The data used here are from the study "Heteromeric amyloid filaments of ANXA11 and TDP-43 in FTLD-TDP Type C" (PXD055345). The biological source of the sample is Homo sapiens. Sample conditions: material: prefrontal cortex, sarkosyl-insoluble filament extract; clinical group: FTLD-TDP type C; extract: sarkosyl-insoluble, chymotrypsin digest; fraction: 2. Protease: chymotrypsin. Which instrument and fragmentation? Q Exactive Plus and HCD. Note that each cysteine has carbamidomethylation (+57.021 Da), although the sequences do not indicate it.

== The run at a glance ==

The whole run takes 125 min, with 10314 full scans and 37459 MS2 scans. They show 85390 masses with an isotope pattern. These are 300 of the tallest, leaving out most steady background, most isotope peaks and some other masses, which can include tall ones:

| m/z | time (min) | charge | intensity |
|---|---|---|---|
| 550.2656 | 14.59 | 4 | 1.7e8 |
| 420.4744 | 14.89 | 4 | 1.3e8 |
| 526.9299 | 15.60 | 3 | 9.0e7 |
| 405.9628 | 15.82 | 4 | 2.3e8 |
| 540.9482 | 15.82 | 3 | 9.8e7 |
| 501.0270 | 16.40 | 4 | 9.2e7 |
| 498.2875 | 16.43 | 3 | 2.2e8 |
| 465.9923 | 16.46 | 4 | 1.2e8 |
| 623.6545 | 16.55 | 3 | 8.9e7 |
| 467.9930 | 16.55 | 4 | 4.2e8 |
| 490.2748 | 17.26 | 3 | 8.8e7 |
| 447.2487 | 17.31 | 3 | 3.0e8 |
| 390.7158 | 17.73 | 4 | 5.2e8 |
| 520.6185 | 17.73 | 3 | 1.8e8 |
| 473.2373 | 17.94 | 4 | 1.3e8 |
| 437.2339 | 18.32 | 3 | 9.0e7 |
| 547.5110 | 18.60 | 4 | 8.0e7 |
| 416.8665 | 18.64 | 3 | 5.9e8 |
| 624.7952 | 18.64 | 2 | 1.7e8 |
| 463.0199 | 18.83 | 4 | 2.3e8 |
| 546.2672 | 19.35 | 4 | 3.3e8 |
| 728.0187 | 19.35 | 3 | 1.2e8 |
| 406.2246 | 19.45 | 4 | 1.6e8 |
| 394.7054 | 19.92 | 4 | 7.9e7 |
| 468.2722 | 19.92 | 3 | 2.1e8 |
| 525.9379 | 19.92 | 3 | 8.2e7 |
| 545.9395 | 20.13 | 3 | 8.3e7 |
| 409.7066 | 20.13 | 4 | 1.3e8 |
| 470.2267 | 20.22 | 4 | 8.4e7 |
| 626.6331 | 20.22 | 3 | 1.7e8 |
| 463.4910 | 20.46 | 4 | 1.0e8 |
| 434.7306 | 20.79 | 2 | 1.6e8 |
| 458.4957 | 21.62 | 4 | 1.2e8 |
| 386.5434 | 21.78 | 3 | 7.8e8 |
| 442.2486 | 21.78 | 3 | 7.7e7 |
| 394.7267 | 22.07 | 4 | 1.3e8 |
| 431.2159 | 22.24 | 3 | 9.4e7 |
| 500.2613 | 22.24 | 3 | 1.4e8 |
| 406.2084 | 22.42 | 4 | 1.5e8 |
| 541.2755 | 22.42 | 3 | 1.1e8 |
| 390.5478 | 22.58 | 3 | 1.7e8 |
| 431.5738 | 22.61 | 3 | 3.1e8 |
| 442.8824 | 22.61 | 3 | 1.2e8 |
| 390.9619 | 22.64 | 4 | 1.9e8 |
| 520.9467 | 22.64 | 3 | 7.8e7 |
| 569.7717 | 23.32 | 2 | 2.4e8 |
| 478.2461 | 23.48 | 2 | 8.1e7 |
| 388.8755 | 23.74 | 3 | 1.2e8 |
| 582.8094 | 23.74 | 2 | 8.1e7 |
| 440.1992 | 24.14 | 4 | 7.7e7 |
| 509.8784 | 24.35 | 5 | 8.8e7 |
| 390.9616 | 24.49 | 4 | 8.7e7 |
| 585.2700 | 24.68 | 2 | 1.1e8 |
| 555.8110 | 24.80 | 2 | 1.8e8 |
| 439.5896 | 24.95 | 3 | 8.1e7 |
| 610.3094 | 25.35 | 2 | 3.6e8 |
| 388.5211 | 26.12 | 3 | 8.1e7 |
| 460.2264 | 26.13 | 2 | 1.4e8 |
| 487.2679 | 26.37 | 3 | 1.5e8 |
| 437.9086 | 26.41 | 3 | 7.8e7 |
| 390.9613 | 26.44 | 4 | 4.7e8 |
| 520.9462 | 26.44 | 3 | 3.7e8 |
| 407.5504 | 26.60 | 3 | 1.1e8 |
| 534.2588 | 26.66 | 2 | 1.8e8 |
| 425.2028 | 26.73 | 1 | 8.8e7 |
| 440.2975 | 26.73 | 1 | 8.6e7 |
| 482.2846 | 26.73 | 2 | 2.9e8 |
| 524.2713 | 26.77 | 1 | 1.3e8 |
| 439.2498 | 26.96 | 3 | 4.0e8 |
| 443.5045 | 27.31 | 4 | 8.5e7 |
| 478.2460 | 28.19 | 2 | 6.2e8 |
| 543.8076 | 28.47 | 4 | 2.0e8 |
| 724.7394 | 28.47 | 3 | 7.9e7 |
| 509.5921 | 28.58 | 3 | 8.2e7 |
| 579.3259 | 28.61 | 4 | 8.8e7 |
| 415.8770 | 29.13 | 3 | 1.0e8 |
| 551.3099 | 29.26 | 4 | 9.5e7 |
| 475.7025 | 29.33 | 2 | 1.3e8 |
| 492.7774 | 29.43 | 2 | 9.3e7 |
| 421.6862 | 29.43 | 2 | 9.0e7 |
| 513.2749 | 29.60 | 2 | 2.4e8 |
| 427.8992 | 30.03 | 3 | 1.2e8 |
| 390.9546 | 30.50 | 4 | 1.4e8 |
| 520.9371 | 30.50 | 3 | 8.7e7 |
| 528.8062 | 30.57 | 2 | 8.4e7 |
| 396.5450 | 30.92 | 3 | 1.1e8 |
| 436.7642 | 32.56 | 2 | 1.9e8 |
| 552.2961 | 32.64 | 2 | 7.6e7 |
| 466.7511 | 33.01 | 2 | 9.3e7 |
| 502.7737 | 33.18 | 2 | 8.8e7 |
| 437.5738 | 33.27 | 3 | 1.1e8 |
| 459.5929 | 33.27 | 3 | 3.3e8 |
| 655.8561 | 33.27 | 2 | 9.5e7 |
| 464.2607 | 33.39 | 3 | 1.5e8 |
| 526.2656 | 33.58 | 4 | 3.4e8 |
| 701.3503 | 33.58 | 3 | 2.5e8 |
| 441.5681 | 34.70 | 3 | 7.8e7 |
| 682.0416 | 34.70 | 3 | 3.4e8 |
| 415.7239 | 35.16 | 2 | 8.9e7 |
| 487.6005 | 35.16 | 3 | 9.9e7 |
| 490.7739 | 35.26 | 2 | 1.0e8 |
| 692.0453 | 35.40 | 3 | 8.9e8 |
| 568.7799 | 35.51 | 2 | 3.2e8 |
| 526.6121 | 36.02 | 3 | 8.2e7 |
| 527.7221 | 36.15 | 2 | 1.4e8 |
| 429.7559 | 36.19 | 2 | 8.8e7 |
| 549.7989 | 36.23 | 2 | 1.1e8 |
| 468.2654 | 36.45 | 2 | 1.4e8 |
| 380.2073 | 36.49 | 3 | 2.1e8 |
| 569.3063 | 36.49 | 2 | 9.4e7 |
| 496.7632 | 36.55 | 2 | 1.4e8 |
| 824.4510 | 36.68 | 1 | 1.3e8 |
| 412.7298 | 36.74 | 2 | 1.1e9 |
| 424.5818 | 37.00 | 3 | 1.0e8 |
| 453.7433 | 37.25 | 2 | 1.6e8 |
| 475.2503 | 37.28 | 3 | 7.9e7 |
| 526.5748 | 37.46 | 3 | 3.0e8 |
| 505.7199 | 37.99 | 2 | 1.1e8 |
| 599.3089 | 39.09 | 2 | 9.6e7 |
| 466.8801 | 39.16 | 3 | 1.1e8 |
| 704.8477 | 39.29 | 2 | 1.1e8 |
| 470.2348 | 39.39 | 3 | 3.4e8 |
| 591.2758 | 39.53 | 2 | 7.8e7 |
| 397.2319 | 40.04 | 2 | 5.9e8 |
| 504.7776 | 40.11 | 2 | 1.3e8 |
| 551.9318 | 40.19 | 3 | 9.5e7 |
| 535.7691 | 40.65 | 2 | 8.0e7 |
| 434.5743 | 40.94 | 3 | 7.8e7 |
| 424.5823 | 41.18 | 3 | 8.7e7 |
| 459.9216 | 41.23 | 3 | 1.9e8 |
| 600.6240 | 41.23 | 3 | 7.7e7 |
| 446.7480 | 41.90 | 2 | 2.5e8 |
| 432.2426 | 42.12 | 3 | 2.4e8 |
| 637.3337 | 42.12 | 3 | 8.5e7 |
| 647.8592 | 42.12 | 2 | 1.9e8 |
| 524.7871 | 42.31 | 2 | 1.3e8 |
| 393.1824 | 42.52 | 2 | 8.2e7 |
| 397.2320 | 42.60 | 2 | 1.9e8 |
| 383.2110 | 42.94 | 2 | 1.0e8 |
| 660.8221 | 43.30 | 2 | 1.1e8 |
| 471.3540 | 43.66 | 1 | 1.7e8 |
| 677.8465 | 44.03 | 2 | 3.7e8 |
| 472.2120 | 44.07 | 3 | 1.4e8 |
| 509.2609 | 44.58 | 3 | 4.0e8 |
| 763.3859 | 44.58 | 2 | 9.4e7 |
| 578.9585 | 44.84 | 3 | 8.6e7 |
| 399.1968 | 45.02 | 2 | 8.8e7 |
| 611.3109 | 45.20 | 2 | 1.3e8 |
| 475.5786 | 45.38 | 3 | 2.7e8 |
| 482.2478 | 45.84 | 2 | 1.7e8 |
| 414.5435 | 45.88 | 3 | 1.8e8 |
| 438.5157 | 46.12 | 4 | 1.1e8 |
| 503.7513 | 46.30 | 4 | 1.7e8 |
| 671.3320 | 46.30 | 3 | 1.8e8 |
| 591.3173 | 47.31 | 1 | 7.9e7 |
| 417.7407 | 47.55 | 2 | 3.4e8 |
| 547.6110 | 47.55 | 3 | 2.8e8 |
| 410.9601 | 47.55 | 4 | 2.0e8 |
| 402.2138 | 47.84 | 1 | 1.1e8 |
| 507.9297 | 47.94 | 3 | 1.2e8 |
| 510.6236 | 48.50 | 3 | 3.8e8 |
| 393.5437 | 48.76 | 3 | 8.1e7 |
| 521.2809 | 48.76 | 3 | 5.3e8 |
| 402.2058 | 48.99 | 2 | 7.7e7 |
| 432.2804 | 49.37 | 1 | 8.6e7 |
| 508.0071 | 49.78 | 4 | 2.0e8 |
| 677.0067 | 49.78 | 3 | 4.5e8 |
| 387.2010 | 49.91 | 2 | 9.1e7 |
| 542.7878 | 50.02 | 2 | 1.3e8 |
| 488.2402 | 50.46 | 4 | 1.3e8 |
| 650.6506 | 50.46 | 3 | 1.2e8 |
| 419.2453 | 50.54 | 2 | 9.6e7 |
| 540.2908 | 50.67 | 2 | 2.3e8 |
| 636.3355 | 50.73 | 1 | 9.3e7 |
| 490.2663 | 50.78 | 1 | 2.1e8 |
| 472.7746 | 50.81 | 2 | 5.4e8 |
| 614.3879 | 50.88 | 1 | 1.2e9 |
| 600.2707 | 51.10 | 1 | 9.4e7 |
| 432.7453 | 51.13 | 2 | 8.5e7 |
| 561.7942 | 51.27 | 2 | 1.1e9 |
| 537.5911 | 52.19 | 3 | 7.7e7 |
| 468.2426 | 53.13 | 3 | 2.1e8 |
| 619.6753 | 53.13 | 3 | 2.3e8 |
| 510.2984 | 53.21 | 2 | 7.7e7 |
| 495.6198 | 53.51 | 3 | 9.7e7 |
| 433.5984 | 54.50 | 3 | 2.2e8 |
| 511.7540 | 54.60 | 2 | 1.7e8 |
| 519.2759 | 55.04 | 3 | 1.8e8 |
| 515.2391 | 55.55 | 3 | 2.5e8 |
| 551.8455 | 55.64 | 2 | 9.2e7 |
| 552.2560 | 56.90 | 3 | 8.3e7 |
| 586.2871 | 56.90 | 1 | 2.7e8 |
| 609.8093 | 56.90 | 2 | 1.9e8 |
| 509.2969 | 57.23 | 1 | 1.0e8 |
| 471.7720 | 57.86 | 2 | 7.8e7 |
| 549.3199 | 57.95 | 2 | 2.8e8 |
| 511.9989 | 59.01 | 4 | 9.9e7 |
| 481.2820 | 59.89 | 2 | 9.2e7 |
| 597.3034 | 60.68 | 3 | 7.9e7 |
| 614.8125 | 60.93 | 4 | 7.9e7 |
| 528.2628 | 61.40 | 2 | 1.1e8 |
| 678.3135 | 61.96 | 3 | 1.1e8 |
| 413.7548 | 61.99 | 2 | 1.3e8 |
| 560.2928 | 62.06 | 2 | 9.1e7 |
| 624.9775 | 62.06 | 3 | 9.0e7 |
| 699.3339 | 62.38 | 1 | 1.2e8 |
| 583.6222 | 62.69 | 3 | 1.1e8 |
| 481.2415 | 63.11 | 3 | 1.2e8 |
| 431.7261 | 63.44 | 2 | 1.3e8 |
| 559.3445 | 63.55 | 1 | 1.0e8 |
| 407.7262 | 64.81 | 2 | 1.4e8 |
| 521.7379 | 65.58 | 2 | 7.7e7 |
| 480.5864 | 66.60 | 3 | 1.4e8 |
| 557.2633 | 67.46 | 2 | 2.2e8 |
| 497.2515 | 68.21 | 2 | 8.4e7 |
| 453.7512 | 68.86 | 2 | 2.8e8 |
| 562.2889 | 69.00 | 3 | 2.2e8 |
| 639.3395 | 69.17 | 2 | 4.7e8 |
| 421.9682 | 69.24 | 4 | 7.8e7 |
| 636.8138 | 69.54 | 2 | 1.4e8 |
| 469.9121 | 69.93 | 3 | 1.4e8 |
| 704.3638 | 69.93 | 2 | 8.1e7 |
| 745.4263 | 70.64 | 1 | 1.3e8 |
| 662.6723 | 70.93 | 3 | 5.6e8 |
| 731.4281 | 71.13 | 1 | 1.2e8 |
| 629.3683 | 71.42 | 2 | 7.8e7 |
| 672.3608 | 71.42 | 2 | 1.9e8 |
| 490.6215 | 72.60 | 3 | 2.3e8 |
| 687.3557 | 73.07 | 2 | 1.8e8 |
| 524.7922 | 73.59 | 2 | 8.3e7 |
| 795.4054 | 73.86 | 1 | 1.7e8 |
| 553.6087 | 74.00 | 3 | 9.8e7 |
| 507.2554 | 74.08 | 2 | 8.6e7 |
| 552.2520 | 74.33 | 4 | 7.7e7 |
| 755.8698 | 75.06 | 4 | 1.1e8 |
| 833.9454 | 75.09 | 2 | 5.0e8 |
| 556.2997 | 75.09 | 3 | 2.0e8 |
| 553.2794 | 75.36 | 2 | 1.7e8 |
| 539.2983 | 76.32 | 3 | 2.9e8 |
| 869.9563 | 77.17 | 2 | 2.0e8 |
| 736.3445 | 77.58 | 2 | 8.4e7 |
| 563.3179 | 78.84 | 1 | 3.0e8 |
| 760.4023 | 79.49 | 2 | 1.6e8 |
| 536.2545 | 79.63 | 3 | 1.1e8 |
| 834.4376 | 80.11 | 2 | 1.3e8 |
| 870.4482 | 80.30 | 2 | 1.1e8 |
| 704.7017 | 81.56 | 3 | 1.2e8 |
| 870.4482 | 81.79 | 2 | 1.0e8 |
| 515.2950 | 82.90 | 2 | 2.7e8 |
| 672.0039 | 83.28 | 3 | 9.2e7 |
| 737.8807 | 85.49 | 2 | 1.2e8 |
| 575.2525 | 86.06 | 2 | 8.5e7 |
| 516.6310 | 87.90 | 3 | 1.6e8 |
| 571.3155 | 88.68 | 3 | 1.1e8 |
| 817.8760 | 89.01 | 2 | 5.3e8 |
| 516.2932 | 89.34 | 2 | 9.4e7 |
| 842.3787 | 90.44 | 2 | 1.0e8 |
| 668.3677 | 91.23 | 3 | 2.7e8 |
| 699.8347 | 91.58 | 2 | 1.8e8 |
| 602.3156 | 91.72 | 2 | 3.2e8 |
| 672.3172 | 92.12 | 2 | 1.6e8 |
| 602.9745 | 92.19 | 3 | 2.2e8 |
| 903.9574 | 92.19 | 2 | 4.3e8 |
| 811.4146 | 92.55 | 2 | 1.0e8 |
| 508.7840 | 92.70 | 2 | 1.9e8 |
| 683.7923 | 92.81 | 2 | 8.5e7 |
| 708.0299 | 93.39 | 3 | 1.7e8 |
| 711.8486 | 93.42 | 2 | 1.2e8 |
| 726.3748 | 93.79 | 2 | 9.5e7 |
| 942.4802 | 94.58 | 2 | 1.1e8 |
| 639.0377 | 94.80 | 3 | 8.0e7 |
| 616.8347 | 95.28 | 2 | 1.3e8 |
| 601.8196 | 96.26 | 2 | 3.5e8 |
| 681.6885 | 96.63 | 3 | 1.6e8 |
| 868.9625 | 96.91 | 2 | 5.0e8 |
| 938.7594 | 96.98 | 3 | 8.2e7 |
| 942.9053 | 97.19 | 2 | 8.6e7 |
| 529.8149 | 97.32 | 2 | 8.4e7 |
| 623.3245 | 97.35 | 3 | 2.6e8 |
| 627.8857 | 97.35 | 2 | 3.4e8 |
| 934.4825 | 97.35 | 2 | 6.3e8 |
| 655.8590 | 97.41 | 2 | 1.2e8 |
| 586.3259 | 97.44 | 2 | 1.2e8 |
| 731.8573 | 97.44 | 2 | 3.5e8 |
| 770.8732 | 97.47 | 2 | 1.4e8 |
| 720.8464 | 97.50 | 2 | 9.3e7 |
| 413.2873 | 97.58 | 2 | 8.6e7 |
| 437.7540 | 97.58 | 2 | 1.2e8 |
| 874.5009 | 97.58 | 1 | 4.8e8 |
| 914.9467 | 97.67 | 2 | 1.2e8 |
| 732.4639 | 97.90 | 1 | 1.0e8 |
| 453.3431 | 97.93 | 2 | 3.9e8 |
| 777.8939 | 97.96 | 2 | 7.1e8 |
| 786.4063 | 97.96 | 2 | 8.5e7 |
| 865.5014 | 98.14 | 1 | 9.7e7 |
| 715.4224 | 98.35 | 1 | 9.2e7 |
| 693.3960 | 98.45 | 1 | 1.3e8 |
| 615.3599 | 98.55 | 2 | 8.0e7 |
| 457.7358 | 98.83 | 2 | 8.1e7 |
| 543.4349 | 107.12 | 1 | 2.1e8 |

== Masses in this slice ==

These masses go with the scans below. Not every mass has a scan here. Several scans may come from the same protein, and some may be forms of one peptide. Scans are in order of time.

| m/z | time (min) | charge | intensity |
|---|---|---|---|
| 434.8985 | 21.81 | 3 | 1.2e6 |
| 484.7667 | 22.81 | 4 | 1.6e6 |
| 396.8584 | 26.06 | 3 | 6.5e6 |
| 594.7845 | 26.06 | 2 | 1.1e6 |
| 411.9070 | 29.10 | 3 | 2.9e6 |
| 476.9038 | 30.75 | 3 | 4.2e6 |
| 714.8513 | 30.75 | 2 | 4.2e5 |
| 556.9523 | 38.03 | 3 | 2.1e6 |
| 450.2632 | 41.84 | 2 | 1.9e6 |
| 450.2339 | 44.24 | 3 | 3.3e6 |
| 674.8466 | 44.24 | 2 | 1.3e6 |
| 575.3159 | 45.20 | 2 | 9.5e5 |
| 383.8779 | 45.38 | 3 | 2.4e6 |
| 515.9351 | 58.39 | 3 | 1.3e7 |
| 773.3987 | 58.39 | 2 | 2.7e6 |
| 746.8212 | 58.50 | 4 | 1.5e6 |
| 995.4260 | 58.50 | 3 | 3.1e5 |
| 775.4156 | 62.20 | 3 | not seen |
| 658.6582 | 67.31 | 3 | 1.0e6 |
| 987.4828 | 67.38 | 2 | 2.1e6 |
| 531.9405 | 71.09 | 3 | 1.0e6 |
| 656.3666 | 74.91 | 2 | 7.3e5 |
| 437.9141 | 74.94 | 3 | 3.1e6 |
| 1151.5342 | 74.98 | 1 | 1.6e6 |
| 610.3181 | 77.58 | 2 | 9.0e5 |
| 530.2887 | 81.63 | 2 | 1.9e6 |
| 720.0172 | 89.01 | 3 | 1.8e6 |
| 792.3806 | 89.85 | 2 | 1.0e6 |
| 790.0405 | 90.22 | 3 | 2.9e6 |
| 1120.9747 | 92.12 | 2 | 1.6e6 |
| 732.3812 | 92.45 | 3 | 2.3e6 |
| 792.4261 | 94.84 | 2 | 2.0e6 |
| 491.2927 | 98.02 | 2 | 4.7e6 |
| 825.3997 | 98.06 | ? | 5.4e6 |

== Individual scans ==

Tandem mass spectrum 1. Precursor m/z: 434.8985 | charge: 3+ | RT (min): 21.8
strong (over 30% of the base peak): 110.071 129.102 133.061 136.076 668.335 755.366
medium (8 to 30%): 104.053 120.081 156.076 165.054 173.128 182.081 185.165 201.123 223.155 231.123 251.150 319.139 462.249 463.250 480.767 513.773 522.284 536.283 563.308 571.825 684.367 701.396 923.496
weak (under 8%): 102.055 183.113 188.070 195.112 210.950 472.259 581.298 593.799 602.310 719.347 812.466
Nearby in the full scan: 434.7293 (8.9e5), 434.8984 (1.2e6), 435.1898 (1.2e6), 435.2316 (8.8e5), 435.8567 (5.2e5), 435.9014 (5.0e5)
ID: VIREGEKMQVN 99%
Interpreted peaks:
immonium E: 102.055
immonium M: 104.053
y1: 133.061
a2: 185.165
b8-H2O(2+): 463.250
b8(2+): 472.259
b9(2+): 536.283
y10-NH3(2+): 593.799
y10(2+): 602.310
b6: 684.367
b7: 812.466

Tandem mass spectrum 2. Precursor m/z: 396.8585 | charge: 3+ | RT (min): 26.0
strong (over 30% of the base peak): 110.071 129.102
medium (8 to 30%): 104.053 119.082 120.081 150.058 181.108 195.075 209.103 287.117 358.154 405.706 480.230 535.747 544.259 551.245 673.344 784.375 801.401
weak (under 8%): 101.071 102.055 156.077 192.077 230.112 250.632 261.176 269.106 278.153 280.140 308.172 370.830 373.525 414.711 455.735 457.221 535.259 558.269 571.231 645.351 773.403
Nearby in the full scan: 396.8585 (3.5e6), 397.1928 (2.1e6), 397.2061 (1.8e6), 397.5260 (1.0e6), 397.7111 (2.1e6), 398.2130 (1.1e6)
ID: TQNRMTVAHM 99%
Interpreted peaks:
immonium Q: 101.071
immonium M: 104.053
immonium H: 110.071
y1: 150.058
AH-CO internal: 181.108
AH internal: 209.103
b2: 230.112
b4(2+): 250.632
y2-H2O: 269.106
y2: 287.117
VAH internal: 308.172
y3: 358.154
y4: 457.221
y8(2+): 480.230
y9-H2O(2+): 535.259
y9-NH3(2+): 535.747
y9(2+): 544.259
y5: 558.269

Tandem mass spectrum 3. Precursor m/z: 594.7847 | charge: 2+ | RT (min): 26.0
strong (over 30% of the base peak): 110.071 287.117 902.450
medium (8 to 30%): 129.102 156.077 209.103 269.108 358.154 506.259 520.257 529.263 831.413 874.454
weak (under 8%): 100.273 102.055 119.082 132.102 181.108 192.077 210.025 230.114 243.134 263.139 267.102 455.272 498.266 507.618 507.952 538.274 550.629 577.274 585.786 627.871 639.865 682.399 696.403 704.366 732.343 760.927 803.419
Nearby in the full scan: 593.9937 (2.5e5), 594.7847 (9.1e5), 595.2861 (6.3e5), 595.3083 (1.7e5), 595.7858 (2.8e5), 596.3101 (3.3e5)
The same neutral mass as scan 2, at another charge and at about the same time. Shared peaks include that scan's b2, y2 and y3.
ID: TQNRMTVAHM 99%
Interpreted peaks:
immonium H: 110.071
AH-CO internal: 181.108
AH internal: 209.103
b2: 230.114
y2-H2O: 269.108
y2: 287.117
y3: 358.154
b9(2+): 520.257
b6: 732.343
a7: 803.419
b7: 831.413
a8: 874.454
b8: 902.450

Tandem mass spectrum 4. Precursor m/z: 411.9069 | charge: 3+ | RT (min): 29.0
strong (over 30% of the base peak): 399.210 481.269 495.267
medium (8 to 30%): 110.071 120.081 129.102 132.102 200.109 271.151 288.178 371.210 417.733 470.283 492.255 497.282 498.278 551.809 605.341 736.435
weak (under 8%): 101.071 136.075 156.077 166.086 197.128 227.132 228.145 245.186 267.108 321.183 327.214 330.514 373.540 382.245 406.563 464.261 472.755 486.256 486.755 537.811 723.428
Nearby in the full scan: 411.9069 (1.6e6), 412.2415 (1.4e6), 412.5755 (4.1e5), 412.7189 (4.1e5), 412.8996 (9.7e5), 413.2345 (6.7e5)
ID: RNQVPKEHLL 99%
Interpreted peaks:
immonium Q: 101.071
immonium H: 110.071
y1: 132.102
VP internal: 197.128
b3(2+): 200.109
y2: 245.186
EH internal: 267.108
b2: 271.151
y3: 382.245
b3: 399.210
b7-H2O(2+): 417.733
a4: 470.283
b8-NH3(2+): 486.755
PKEH internal: 492.255
b8(2+): 495.267
b4: 498.278
b9(2+): 551.809
PKEHL internal: 605.341
b6: 723.428
y6: 736.435

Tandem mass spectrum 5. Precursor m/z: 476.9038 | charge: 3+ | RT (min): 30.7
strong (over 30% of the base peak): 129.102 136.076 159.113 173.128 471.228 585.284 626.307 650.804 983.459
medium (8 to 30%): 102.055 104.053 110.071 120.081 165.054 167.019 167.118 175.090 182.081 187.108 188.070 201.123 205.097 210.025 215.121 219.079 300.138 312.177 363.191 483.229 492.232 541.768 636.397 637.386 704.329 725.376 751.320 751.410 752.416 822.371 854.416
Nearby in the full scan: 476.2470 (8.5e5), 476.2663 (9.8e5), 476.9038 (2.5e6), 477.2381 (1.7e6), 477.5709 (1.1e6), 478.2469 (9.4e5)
ID: KMSVEEVCRKY 99%
Interpreted peaks:
immonium E: 102.055
immonium M: 104.053
immonium Y: 136.076
SV-CO internal: 159.113
y1: 182.081
SV internal: 187.108
MS internal: 219.079
y5(2+): 363.191
precursor-NH3(3+): 471.228
y7-H2O(2+): 483.229
y7(2+): 492.232
y8(2+): 541.768
y9(2+): 585.284
y4: 626.307
y10(2+): 650.804
b6: 704.329
y5: 725.376
y6: 854.416
y7: 983.459

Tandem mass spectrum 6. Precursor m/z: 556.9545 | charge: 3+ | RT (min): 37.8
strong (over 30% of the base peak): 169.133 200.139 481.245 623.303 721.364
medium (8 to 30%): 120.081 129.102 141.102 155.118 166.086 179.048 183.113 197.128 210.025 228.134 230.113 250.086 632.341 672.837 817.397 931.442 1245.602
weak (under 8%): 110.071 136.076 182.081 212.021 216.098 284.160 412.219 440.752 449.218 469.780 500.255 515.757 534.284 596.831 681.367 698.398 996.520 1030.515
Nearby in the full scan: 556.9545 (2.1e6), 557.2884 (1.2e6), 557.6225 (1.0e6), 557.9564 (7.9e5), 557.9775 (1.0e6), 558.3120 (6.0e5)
ID: NIPVSQVNPRDAKAC 99%
Interpreted peaks:
PV-CO internal: 169.133
y1: 179.048
PV internal: 197.128
a2: 200.139
SQ internal: 216.098
b2: 228.134
y2: 250.086
PVS internal: 284.160
PVSQ internal: 412.219
y4: 449.218
y13(3+): 481.245
y9(2+): 515.757
y11(2+): 623.303
y12(2+): 672.837
y13(2+): 721.364
y7: 817.397
y8: 931.442
y9: 1030.515
y11: 1245.602

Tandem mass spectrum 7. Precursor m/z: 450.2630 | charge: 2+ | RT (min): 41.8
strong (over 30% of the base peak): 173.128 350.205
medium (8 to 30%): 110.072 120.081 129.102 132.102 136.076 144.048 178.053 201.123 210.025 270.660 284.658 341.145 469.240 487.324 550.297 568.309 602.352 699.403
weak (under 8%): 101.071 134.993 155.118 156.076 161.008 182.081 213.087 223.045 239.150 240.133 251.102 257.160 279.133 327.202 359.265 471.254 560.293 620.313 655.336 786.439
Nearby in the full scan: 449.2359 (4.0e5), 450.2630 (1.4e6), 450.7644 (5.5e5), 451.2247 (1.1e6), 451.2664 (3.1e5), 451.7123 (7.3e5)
ID: LSPDQKVL 99%
Interpreted peaks:
immonium Q: 101.071
y1: 132.102
a2: 173.128
b2: 201.123
PD internal: 213.087
QK internal: 257.160
PDQ internal: 341.145
y6(2+): 350.205
y3: 359.265
PDQK internal: 469.240
DQKV internal: 471.254
y4: 487.324
PDQKV internal: 568.309
y5: 602.352
y6: 699.403
y7: 786.439

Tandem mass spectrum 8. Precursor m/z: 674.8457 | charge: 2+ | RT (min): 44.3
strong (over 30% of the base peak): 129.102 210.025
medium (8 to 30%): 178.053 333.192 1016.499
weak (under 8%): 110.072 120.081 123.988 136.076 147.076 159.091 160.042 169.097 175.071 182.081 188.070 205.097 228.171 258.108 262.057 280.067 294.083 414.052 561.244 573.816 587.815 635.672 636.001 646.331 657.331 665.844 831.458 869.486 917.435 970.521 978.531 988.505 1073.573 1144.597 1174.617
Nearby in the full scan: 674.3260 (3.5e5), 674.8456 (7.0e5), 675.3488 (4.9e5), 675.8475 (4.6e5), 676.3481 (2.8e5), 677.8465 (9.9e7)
ID: SSTSSDRPVVKW 90%
Interpreted peaks:
a2: 147.076
immonium W: 159.091
b2: 175.071
y1: 205.097
b3-H2O: 258.108
y2: 333.192
y10(2+): 587.815
precursor-H2O(2+): 665.844
b9: 917.435
a10: 988.505
b10: 1016.499
y9: 1073.573
b11: 1144.597
y10: 1174.617

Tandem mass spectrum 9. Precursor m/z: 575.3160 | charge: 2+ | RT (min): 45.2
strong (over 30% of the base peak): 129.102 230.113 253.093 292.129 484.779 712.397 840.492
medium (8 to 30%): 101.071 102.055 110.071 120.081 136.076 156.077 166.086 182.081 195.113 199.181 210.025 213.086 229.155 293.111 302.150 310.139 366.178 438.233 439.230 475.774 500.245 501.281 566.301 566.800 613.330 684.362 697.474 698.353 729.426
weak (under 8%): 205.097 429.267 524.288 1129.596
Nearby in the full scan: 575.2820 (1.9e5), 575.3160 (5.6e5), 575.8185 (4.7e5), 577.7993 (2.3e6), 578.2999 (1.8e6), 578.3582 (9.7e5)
ID: RVEDLVKQY 99%
Interpreted peaks:
immonium Q: 101.071
immonium E: 102.055
immonium Y: 136.076
y1: 182.081
y2-H2O: 292.129
y2-NH3: 293.111
y2: 310.139
y3: 438.233
b8-H2O(2+): 475.774
b8(2+): 484.779
b4: 500.245
precursor-NH3(2+): 566.800
b5: 613.330
b6: 712.397
b7: 840.492

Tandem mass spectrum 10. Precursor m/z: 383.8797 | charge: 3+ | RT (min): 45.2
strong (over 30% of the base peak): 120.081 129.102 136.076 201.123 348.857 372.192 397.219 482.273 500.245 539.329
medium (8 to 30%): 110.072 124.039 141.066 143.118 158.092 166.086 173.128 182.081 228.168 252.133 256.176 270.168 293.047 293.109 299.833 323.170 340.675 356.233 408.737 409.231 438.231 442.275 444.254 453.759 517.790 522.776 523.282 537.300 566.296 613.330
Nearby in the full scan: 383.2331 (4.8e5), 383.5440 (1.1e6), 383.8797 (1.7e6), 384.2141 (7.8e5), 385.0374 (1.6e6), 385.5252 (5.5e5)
The same neutral mass as scan 9, in a different charge state and at about the same time. Shared peaks include that scan's b4, b5, y1 and y3.
ID: RVEDLVKQY 99%
Interpreted peaks:
b2-NH3(2+): 120.081
immonium Y: 136.076
y1: 182.081
b2: 256.176
y2-NH3: 293.109
y3: 438.231
b4: 500.245
y4: 537.300
b5: 613.330

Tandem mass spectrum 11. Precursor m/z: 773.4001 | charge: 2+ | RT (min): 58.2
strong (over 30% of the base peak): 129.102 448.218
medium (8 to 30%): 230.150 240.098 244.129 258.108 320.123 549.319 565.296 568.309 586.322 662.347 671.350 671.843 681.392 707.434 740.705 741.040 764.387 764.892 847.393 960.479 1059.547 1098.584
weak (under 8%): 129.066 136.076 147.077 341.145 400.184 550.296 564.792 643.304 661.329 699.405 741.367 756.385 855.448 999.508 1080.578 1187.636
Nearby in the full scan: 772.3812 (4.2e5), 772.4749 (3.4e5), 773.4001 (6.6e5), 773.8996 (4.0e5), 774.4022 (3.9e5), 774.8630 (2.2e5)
ID: EQTKVIADNVKDW 99%
Interpreted peaks:
TK internal: 230.150
b2-H2O: 240.098
KD internal: 244.129
b2: 258.108
y2: 320.123
b3-H2O: 341.145
ADNV internal: 400.184
y3: 448.218
b5-H2O: 568.309
b5: 586.322
y5: 661.329
b12-H2O(2+): 662.347
b12(2+): 671.350
b6-H2O: 681.392
b6: 699.405
precursor-H2O(2+): 764.387
precursor-NH3(2+): 764.892
y7: 847.393
y8: 960.479
b9: 999.508
y9: 1059.547
b10-H2O: 1080.578
b10: 1098.584
y10: 1187.636

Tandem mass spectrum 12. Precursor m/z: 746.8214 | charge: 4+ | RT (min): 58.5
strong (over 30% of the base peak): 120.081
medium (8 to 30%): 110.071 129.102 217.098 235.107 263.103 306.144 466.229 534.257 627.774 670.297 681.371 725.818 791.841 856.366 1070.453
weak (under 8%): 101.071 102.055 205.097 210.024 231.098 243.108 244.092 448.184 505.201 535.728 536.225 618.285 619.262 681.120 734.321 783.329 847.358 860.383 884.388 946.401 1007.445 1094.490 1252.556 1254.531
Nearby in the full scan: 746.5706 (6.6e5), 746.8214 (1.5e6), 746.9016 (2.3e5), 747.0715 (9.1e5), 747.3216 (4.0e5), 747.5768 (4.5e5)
ID: FDNQIHEADTTEDQSGTSFDKSSHTW at M+1 99%
Interpreted peaks:
immonium Q: 101.071
immonium E: 102.055
immonium H: 110.071
immonium F: 120.081
y1: 205.097
TE internal: 231.098
a2: 235.107
NQ internal: 243.108
DQ internal: 244.092
b2: 263.103
y2: 306.144
b4: 505.201
b9(2+): 535.728
b9(2+) 13C: 536.225
b5: 618.285
b11-H2O(2+): 627.774
y12(2+): 670.297
y13-NH3(2+): 725.818
y13(2+): 734.321
y14-NH3(2+): 783.329
y14(2+): 791.841
y15-H2O(2+): 847.358
y15(2+): 856.366
y7: 860.383
b7: 884.388
y8: 1007.445
b9: 1070.453
y9: 1094.490
y11: 1252.556
b11-H2O: 1254.531

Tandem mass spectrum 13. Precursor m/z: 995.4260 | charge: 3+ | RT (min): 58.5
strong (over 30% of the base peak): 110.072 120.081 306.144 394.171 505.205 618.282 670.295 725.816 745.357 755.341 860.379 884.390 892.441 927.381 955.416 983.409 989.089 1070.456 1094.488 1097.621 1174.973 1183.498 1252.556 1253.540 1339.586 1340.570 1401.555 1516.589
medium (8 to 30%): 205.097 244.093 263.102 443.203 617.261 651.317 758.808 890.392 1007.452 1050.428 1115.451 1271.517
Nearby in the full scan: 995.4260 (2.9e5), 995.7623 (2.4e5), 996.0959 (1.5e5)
ID: FDNQIHEADTTEDQSGTSFDKSSHTW at M+1 99%
Interpreted peaks:
immonium H: 110.072
immonium F: 120.081
y1: 205.097
DQ internal: 244.093
b2: 263.102
y2: 306.144
y3: 443.203
b4: 505.205
y5: 617.261
b5: 618.282
y12(2+): 670.295
y13-NH3(2+): 725.816
y6: 745.357
b6: 755.341
b13(2+): 758.808
y7: 860.379
b7: 884.390
b8: 955.416
precursor-H2O(3+): 989.089
y8: 1007.452
y19(2+): 1050.428
b9: 1070.456
y9: 1094.488
y21-NH3(2+): 1174.973
y21(2+): 1183.498
y11: 1252.556
y12: 1339.586
b13: 1516.589

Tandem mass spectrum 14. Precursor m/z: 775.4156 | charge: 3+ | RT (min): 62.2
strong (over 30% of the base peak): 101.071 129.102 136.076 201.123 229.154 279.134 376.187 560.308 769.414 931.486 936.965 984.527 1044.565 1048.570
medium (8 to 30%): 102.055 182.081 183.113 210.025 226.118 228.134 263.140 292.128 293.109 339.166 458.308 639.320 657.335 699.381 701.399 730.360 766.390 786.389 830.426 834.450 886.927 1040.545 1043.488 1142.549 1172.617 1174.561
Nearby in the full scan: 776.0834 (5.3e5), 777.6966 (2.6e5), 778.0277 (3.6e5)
ID: EVQGSRPGKNVQLTENEIRGL 90%
Interpreted peaks:
immonium Q: 101.071
a1: 102.055
a2: 201.123
VQ internal: 228.134
b3-H2O: 339.166
y4: 458.308
b6-H2O: 639.320
b6: 657.335
y19(3+): 699.381
y6: 701.399
precursor-H2O(3+): 769.414
y7: 830.426
y15(2+): 834.450
y8: 931.486
y18(2+): 984.527
y9: 1044.565
y19(2+): 1048.570
y10: 1172.617

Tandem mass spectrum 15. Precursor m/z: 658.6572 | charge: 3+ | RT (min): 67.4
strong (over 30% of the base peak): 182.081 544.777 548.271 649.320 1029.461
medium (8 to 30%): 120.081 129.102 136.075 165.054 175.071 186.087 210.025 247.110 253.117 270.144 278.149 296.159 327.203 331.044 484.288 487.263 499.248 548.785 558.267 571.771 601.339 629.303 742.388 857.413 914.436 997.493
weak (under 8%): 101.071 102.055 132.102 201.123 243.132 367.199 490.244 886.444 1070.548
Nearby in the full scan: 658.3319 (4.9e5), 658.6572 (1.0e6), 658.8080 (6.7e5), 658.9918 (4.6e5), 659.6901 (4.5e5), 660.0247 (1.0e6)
ID: NAAKVPADTEVVCAPPTAY 90%
Interpreted peaks:
immonium E: 102.055
immonium Y: 136.075
y1: 182.081
b2: 186.087
y2: 253.117
PTA internal: 270.144
PPT-H2O internal: 278.149
PPT internal: 296.159
APPT internal: 367.199
b5: 484.288
b10-H2O(2+): 490.244
b10(2+): 499.248
y5: 548.271
b11(2+): 548.785
b10: 997.493
Apparently also in the isolation window: SSLDGDLAGRYY (2+), giving b2 175.071, y4 558.267, y5 629.303, y6 742.388, y7 857.413, y8 914.436, y9 1029.461

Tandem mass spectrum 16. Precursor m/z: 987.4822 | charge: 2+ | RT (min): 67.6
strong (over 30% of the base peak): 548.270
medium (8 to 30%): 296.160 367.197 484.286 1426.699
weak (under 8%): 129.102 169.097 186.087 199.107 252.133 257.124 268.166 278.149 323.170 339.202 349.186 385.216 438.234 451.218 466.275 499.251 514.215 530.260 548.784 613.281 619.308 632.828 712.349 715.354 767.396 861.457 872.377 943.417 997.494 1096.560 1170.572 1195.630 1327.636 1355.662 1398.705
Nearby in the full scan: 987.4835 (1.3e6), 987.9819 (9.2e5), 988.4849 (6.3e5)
Same neutral mass as scan 15, in a different charge state and at about the same time. Recurring here: that scan's b2, b5, b10, b10(2+), b11(2+) and y5.
ID: NAAKVPADTEVVCAPPTAY 99%
Interpreted peaks:
PA internal: 169.097
b2: 186.087
PT internal: 199.107
b3: 257.124
VPA internal: 268.166
PPT-H2O internal: 278.149
PPT internal: 296.160
APPT internal: 367.197
b4: 385.216
y4: 451.218
b5-H2O: 466.275
b5: 484.286
b10(2+): 499.251
PADTE internal: 514.215
y5-H2O: 530.260
y5: 548.270
b11(2+): 548.784
PADTEV internal: 613.281
y6: 619.308
b8: 767.396
b10: 997.494
b11: 1096.560
b12: 1195.630
b13: 1355.662
a14: 1398.705
b14: 1426.699

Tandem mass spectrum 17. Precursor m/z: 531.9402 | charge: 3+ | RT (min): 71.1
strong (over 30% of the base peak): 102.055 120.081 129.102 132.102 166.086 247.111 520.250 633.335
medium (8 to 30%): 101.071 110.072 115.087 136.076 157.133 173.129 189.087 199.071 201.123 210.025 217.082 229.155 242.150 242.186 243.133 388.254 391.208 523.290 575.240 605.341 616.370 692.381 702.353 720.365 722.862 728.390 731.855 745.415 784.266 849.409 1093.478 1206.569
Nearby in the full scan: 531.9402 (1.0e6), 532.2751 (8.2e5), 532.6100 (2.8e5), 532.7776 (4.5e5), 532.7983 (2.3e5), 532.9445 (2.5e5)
ID: RYAELSEEDLKQL 99%
Interpreted peaks:
immonium Q: 101.071
immonium E: 102.055
y1: 132.102
immonium Y: 136.076
LS-CO internal: 173.129
SE-CO internal: 189.087
SE-H2O internal: 199.071
LS internal: 201.123
SE internal: 217.082
y2-H2O: 242.150
LK internal: 242.186
y2-NH3: 243.133
y3: 388.254
b3: 391.208
b4: 520.250
a5: 605.341
y5: 616.370
b5: 633.335
b6-H2O: 702.353
b6: 720.365
b12-H2O(2+): 722.862
b12(2+): 731.855
y6: 745.415
b7: 849.409
b9: 1093.478
b10: 1206.569

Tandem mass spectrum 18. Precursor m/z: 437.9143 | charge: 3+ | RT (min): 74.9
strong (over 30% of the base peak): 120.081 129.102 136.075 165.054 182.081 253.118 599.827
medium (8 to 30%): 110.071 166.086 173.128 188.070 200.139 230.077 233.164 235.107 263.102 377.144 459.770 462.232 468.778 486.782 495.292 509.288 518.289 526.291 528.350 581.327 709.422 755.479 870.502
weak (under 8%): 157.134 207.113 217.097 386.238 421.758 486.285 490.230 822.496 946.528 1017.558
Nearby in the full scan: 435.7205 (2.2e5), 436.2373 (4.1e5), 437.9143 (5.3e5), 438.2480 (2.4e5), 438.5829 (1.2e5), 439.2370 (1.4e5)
ID: IFDNLKKSIAY 99%
Interpreted peaks:
immonium F: 120.081
immonium Y: 136.075
y1: 182.081
DN internal: 230.077
a2: 233.164
y2-H2O: 235.107
y2: 253.118
FD internal: 263.102
FDN internal: 377.144
y8-H2O(2+): 459.770
a4: 462.232
y8(2+): 468.778
b4: 490.230
y9(2+): 526.291
y5: 581.327
y10(2+): 599.827
y6: 709.422
b8: 946.528

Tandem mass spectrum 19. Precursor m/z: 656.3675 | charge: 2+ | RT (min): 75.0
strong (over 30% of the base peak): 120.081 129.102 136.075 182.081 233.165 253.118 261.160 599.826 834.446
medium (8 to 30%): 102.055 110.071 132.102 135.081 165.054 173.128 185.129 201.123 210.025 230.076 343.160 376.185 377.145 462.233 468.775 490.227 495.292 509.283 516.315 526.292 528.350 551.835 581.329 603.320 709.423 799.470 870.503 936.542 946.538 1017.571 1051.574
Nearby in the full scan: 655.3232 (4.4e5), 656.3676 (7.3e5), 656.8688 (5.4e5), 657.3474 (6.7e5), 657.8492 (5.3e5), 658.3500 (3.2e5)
The same neutral mass as scan 18, at another charge and at about the same time. The peaks in common include that scan's b8, y1, y2, y5, y6, y8(2+), y9(2+) and y10(2+).
ID: IFDNLKKSIAY 99%
Interpreted peaks:
immonium F: 120.081
immonium Y: 136.075
SI-CO internal: 173.128
y1: 182.081
IA internal: 185.129
SI internal: 201.123
DN internal: 230.076
a2: 233.165
y2: 253.118
b2: 261.160
DNL internal: 343.160
b3: 376.185
FDN internal: 377.145
a4: 462.233
y8(2+): 468.775
b4: 490.227
y9(2+): 526.292
y5: 581.329
y10(2+): 599.826
b5: 603.320
y6: 709.423
y8: 936.542
b8: 946.538
y9: 1051.574

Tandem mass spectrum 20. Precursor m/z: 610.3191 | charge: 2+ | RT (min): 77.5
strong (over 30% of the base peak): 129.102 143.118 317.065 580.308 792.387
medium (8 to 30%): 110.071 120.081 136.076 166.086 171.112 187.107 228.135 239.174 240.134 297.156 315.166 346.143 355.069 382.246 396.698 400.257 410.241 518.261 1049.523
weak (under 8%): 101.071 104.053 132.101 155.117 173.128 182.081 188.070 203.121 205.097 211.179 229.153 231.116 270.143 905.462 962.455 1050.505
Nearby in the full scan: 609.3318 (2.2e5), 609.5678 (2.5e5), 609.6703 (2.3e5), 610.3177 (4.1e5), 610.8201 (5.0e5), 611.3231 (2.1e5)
ID: GLGSIPDERLY 99%
Interpreted peaks:
immonium Y: 136.076
a2: 143.118
b2: 171.112
y1: 182.081
b3: 228.135
b4-H2O: 297.156
b4: 315.166
y6(2+): 396.698
b5-H2O: 410.241
y4: 580.308
y6: 792.387
y9: 1049.523

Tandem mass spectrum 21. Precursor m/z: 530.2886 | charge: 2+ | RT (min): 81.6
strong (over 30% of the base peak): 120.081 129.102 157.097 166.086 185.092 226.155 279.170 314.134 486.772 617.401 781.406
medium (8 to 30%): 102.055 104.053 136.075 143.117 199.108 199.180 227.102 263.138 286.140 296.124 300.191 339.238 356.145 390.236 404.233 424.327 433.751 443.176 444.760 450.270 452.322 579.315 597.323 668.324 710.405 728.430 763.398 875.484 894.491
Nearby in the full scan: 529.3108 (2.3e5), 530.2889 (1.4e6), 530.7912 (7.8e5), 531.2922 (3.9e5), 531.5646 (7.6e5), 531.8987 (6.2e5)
ID: SPEEPKILF 99%
Interpreted peaks:
immonium E: 102.055
immonium F: 120.081
a2: 157.097
y1: 166.086
b2: 185.092
PE-CO internal: 199.108
PK internal: 226.155
PE internal: 227.102
y2: 279.170
a3: 286.140
b3-H2O: 296.124
b3: 314.134
PKI internal: 339.238
PEE internal: 356.145
b4: 443.176
PKIL internal: 452.322
y8(2+): 486.772
y5: 617.401
b6: 668.324
y6-H2O: 728.430
b7-H2O: 763.398
b7: 781.406
y7: 875.484
b8: 894.491

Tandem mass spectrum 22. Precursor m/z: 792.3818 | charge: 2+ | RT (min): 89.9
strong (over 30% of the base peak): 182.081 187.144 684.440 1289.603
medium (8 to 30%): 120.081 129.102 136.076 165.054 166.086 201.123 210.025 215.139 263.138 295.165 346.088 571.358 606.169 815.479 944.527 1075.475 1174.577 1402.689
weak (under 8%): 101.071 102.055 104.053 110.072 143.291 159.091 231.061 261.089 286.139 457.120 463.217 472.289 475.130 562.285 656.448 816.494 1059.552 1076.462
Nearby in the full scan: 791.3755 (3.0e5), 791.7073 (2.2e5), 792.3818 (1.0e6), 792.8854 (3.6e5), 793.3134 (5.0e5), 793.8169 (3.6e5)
ID: TITRVLMEDDDLY 99%
Interpreted peaks:
immonium E: 102.055
immonium M: 104.053
immonium Y: 136.076
y1: 182.081
a2: 187.144
b2: 215.139
DD internal: 231.061
ME internal: 261.089
y2: 295.165
DDD internal: 346.088
b4: 472.289
EDDD internal: 475.130
b5: 571.358
a6: 656.448
b6: 684.440
b7: 815.479
b8: 944.527
b9: 1059.552
b10: 1174.577
b11: 1289.603
b12: 1402.689

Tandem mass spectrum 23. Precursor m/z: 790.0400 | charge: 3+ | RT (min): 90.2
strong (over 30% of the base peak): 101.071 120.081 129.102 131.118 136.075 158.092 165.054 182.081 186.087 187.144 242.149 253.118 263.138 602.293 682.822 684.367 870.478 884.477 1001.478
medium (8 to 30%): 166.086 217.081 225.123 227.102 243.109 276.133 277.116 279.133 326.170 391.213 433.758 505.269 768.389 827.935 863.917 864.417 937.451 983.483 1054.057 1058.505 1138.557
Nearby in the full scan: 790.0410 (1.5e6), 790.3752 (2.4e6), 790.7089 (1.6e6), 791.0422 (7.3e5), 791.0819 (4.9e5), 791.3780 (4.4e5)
ID: LQGKEQPLDEEMKEAFQNAY 99%
Interpreted peaks:
immonium Q: 101.071
immonium F: 120.081
immonium Y: 136.075
QG-CO internal: 158.092
y1: 182.081
QG internal: 186.087
b2-NH3: 225.123
b2: 242.149
QN internal: 243.109
y2: 253.118
FQ internal: 276.133
PLD internal: 326.170
b7(2+): 391.213
b9(2+): 505.269
b6: 684.367
b15(2+): 863.917
b15(2+) 13C: 864.417
b16(2+): 937.451
b17(2+): 1001.478
b18(2+): 1058.505

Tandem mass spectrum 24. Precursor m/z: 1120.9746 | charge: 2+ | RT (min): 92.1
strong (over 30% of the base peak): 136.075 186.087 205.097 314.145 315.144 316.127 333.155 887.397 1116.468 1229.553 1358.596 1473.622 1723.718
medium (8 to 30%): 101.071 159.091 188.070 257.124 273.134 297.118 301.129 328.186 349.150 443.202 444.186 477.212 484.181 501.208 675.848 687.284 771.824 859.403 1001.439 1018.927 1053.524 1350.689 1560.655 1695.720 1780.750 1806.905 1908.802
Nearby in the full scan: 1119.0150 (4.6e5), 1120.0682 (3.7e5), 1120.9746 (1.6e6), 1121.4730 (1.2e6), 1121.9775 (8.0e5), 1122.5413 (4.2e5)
ID: NWDDRTVNDLEDSYGQQW 99%
Interpreted peaks:
immonium Q: 101.071
immonium Y: 136.075
immonium W: 159.091
GQ internal: 186.087
y1: 205.097
QQ internal: 257.124
a2: 273.134
b2: 301.129
GQQ internal: 314.145
y2-H2O: 315.144
y2-NH3: 316.127
y2: 333.155
YGQ internal: 349.150
y3-H2O: 443.202
y3-NH3: 444.186
YGQQ internal: 477.212
y4-NH3: 501.208
b5: 687.284
b13-H2O(2+): 771.824
a7: 859.403
b7: 887.397
b8: 1001.439
b17(2+): 1018.927
b9: 1116.468
b10: 1229.553
b11: 1358.596
b12: 1473.622
b13: 1560.655
a14: 1695.720
b14: 1723.718
b15: 1780.750
b16: 1908.802

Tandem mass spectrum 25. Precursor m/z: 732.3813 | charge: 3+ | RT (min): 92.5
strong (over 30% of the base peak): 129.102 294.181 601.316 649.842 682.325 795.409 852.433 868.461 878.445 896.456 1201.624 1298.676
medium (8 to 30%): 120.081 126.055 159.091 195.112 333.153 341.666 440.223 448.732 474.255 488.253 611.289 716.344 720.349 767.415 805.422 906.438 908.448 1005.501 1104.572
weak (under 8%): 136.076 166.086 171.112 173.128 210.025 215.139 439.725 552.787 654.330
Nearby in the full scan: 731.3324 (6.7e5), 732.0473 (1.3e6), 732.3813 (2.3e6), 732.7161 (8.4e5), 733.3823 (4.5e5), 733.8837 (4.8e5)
ID: ARDGPNALTPPPTTPEWVKF at M+1 90%
Interpreted peaks:
immonium F: 120.081
immonium W: 159.091
y1: 166.086
PP internal: 195.112
LT internal: 215.139
y2: 294.181
b7-NH3(2+): 333.153
b7(2+): 341.666
b9-H2O(2+): 439.725
b9-NH3(2+): 440.223
b9(2+): 448.732
b10-H2O(2+): 488.253
y9(2+): 552.787
y10(2+): 601.316
b6: 611.289
y11(2+): 649.842
a7: 654.330
b7: 682.325
a8: 767.415
b8: 795.409
y6: 805.422
a9: 868.461
b9-H2O: 878.445
b9: 896.456
y9: 1104.572
y10: 1201.624
y11: 1298.676

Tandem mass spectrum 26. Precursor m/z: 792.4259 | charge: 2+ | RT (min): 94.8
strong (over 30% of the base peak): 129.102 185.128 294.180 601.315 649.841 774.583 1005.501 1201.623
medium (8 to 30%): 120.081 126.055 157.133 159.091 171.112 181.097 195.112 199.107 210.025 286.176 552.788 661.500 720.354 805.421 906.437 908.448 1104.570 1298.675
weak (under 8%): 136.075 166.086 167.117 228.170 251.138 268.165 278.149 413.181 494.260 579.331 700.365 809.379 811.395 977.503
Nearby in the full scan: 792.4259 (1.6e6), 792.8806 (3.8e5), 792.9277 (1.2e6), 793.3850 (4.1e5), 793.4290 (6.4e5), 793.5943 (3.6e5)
ID: ALTPPPTTPEWVKF 99%
Interpreted peaks:
immonium F: 120.081
a2: 157.133
immonium W: 159.091
y1: 166.086
b2-H2O: 167.117
TP-CO internal: 171.112
TP-H2O internal: 181.097
b2: 185.128
PP internal: 195.112
TP internal: 199.107
VK internal: 228.170
b3-H2O: 268.165
b3: 286.176
y2: 294.180
PEW internal: 413.181
PPPTT internal: 494.260
y9(2+): 552.788
y4: 579.331
y10(2+): 601.315
y11(2+): 649.841
y12(2+): 700.365
y6: 805.421
y9: 1104.570
y10: 1201.623
y11: 1298.675

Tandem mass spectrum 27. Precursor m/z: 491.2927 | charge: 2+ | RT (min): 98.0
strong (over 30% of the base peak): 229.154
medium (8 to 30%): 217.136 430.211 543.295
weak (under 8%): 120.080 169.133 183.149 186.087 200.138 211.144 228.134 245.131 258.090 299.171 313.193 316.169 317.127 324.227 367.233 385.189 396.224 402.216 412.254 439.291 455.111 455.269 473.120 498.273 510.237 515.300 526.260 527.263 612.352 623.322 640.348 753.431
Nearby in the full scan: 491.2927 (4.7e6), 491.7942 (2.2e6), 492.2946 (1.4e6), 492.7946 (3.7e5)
ID: IMANIPLPL 99%
Interpreted peaks:
AN internal: 186.087
NI-CO internal: 200.138
y2-H2O: 211.144
a2: 217.136
NI internal: 228.134
y2: 229.154
b2: 245.131
ANI internal: 299.171
b3: 316.169
MAN internal: 317.127
y3-H2O: 324.227
ANIP internal: 396.224
a4: 402.216
b4: 430.211
y4: 439.291
a5: 515.300
b5: 543.295
a6: 612.352
b6-NH3: 623.322
b6: 640.348
b7: 753.431

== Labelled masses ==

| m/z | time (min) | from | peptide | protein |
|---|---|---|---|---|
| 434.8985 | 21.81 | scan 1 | VIREGEKMQVN | ATP1A3 |
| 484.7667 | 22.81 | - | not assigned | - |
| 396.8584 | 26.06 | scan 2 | TQNRMTVAHM | ATP1A3 (or a close relative) |
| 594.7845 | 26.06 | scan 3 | TQNRMTVAHM | ATP1A3 (or a close relative) |
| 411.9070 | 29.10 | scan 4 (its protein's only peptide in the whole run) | RNQVPKEHLL | CSE1L (rests on one peptide) |
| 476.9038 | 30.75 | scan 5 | KMSVEEVCRKY | ATP1A3 |
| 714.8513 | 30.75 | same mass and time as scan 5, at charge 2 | KMSVEEVCRKY | ATP1A3 |
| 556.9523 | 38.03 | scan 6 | NIPVSQVNPRDAKAC | ATP1A3 (or a close relative) |
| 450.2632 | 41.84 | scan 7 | LSPDQKVL | HEPACAM |
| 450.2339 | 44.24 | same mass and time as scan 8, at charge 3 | SSTSSDRPVVKW | HEPACAM |
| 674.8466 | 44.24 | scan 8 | SSTSSDRPVVKW | HEPACAM |
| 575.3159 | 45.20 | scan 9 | RVEDLVKQY | MRE11 |
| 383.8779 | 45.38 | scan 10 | RVEDLVKQY | MRE11 |
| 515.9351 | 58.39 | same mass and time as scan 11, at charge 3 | EQTKVIADNVKDW | TPI1 |
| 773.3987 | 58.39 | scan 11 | EQTKVIADNVKDW | TPI1 |
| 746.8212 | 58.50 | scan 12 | FDNQIHEADTTEDQSGTSFDKSSHTW at M+1 | ATP1A3 |
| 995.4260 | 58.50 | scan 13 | FDNQIHEADTTEDQSGTSFDKSSHTW at M+1 | ATP1A3 |
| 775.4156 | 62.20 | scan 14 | EVQGSRPGKNVQLTENEIRGL | PPP1CA |
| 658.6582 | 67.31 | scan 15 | NAAKVPADTEVVCAPPTAY | TPI1 |
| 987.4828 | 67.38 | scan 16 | NAAKVPADTEVVCAPPTAY | TPI1 |
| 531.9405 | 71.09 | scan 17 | RYAELSEEDLKQL | NADK2 |
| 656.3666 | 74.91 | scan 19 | IFDNLKKSIAY | ATP1A3 (or a close relative) |
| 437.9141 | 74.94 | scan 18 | IFDNLKKSIAY | ATP1A3 (or a close relative) |
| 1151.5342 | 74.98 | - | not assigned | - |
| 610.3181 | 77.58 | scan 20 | GLGSIPDERLY | MRE11 |
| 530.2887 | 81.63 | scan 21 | SPEEPKILF | NADK2 |
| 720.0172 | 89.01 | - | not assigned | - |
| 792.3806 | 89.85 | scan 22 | TITRVLMEDDDLY | HEPACAM |
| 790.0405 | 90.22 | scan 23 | LQGKEQPLDEEMKEAFQNAY | ATP1A3 |
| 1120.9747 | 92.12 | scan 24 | NWDDRTVNDLEDSYGQQW | ATP1A3 |
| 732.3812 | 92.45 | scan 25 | ARDGPNALTPPPTTPEWVKF at M+1 | ATP1A3 (or a close relative) |
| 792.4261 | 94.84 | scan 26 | ALTPPPTTPEWVKF | ATP1A3 (or a close relative) |
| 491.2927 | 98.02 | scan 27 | IMANIPLPL | ATP1A3 |
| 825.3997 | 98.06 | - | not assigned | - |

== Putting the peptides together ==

- Scans 1, 2, 3, 5, 6, 12, 13, 18, 19, 23, 24, 25, 26 and 27: 11 peptides of Sodium/potassium-transporting ATPase subunit alpha-3 (ATP1A3, P13637). These scans cover residues 35-45, 63-82, 161-171, 372-381, 383-408, 513-532, 639-653, 758-768, 784-792 and 879-896 of its 1013 residues. 5 of the peptides could also come from a close relative.
- Scans 7, 8 and 22: 3 peptides of Hepatic and glial cell adhesion molecule (HEPACAM, Q14CZ8). These scans cover residues 58-69 and 195-215 of its 416 residues.
- Scans 9, 10 and 20: 2 peptides of Double-strand break repair protein MRE11 (MRE11, P49959). These scans cover residues 180-190 and 428-436 of its 708 residues.
- Scans 11, 15 and 16: 2 peptides of Triosephosphate isomerase (TPI1, P60174). These scans cover residues 30-48 and 146-158 of its 249 residues.
- Scans 17 and 21: 2 peptides of NAD kinase 2, mitochondrial (NADK2, Q4G0N4). These scans cover residues 88-100 and 367-375 of its 442 residues.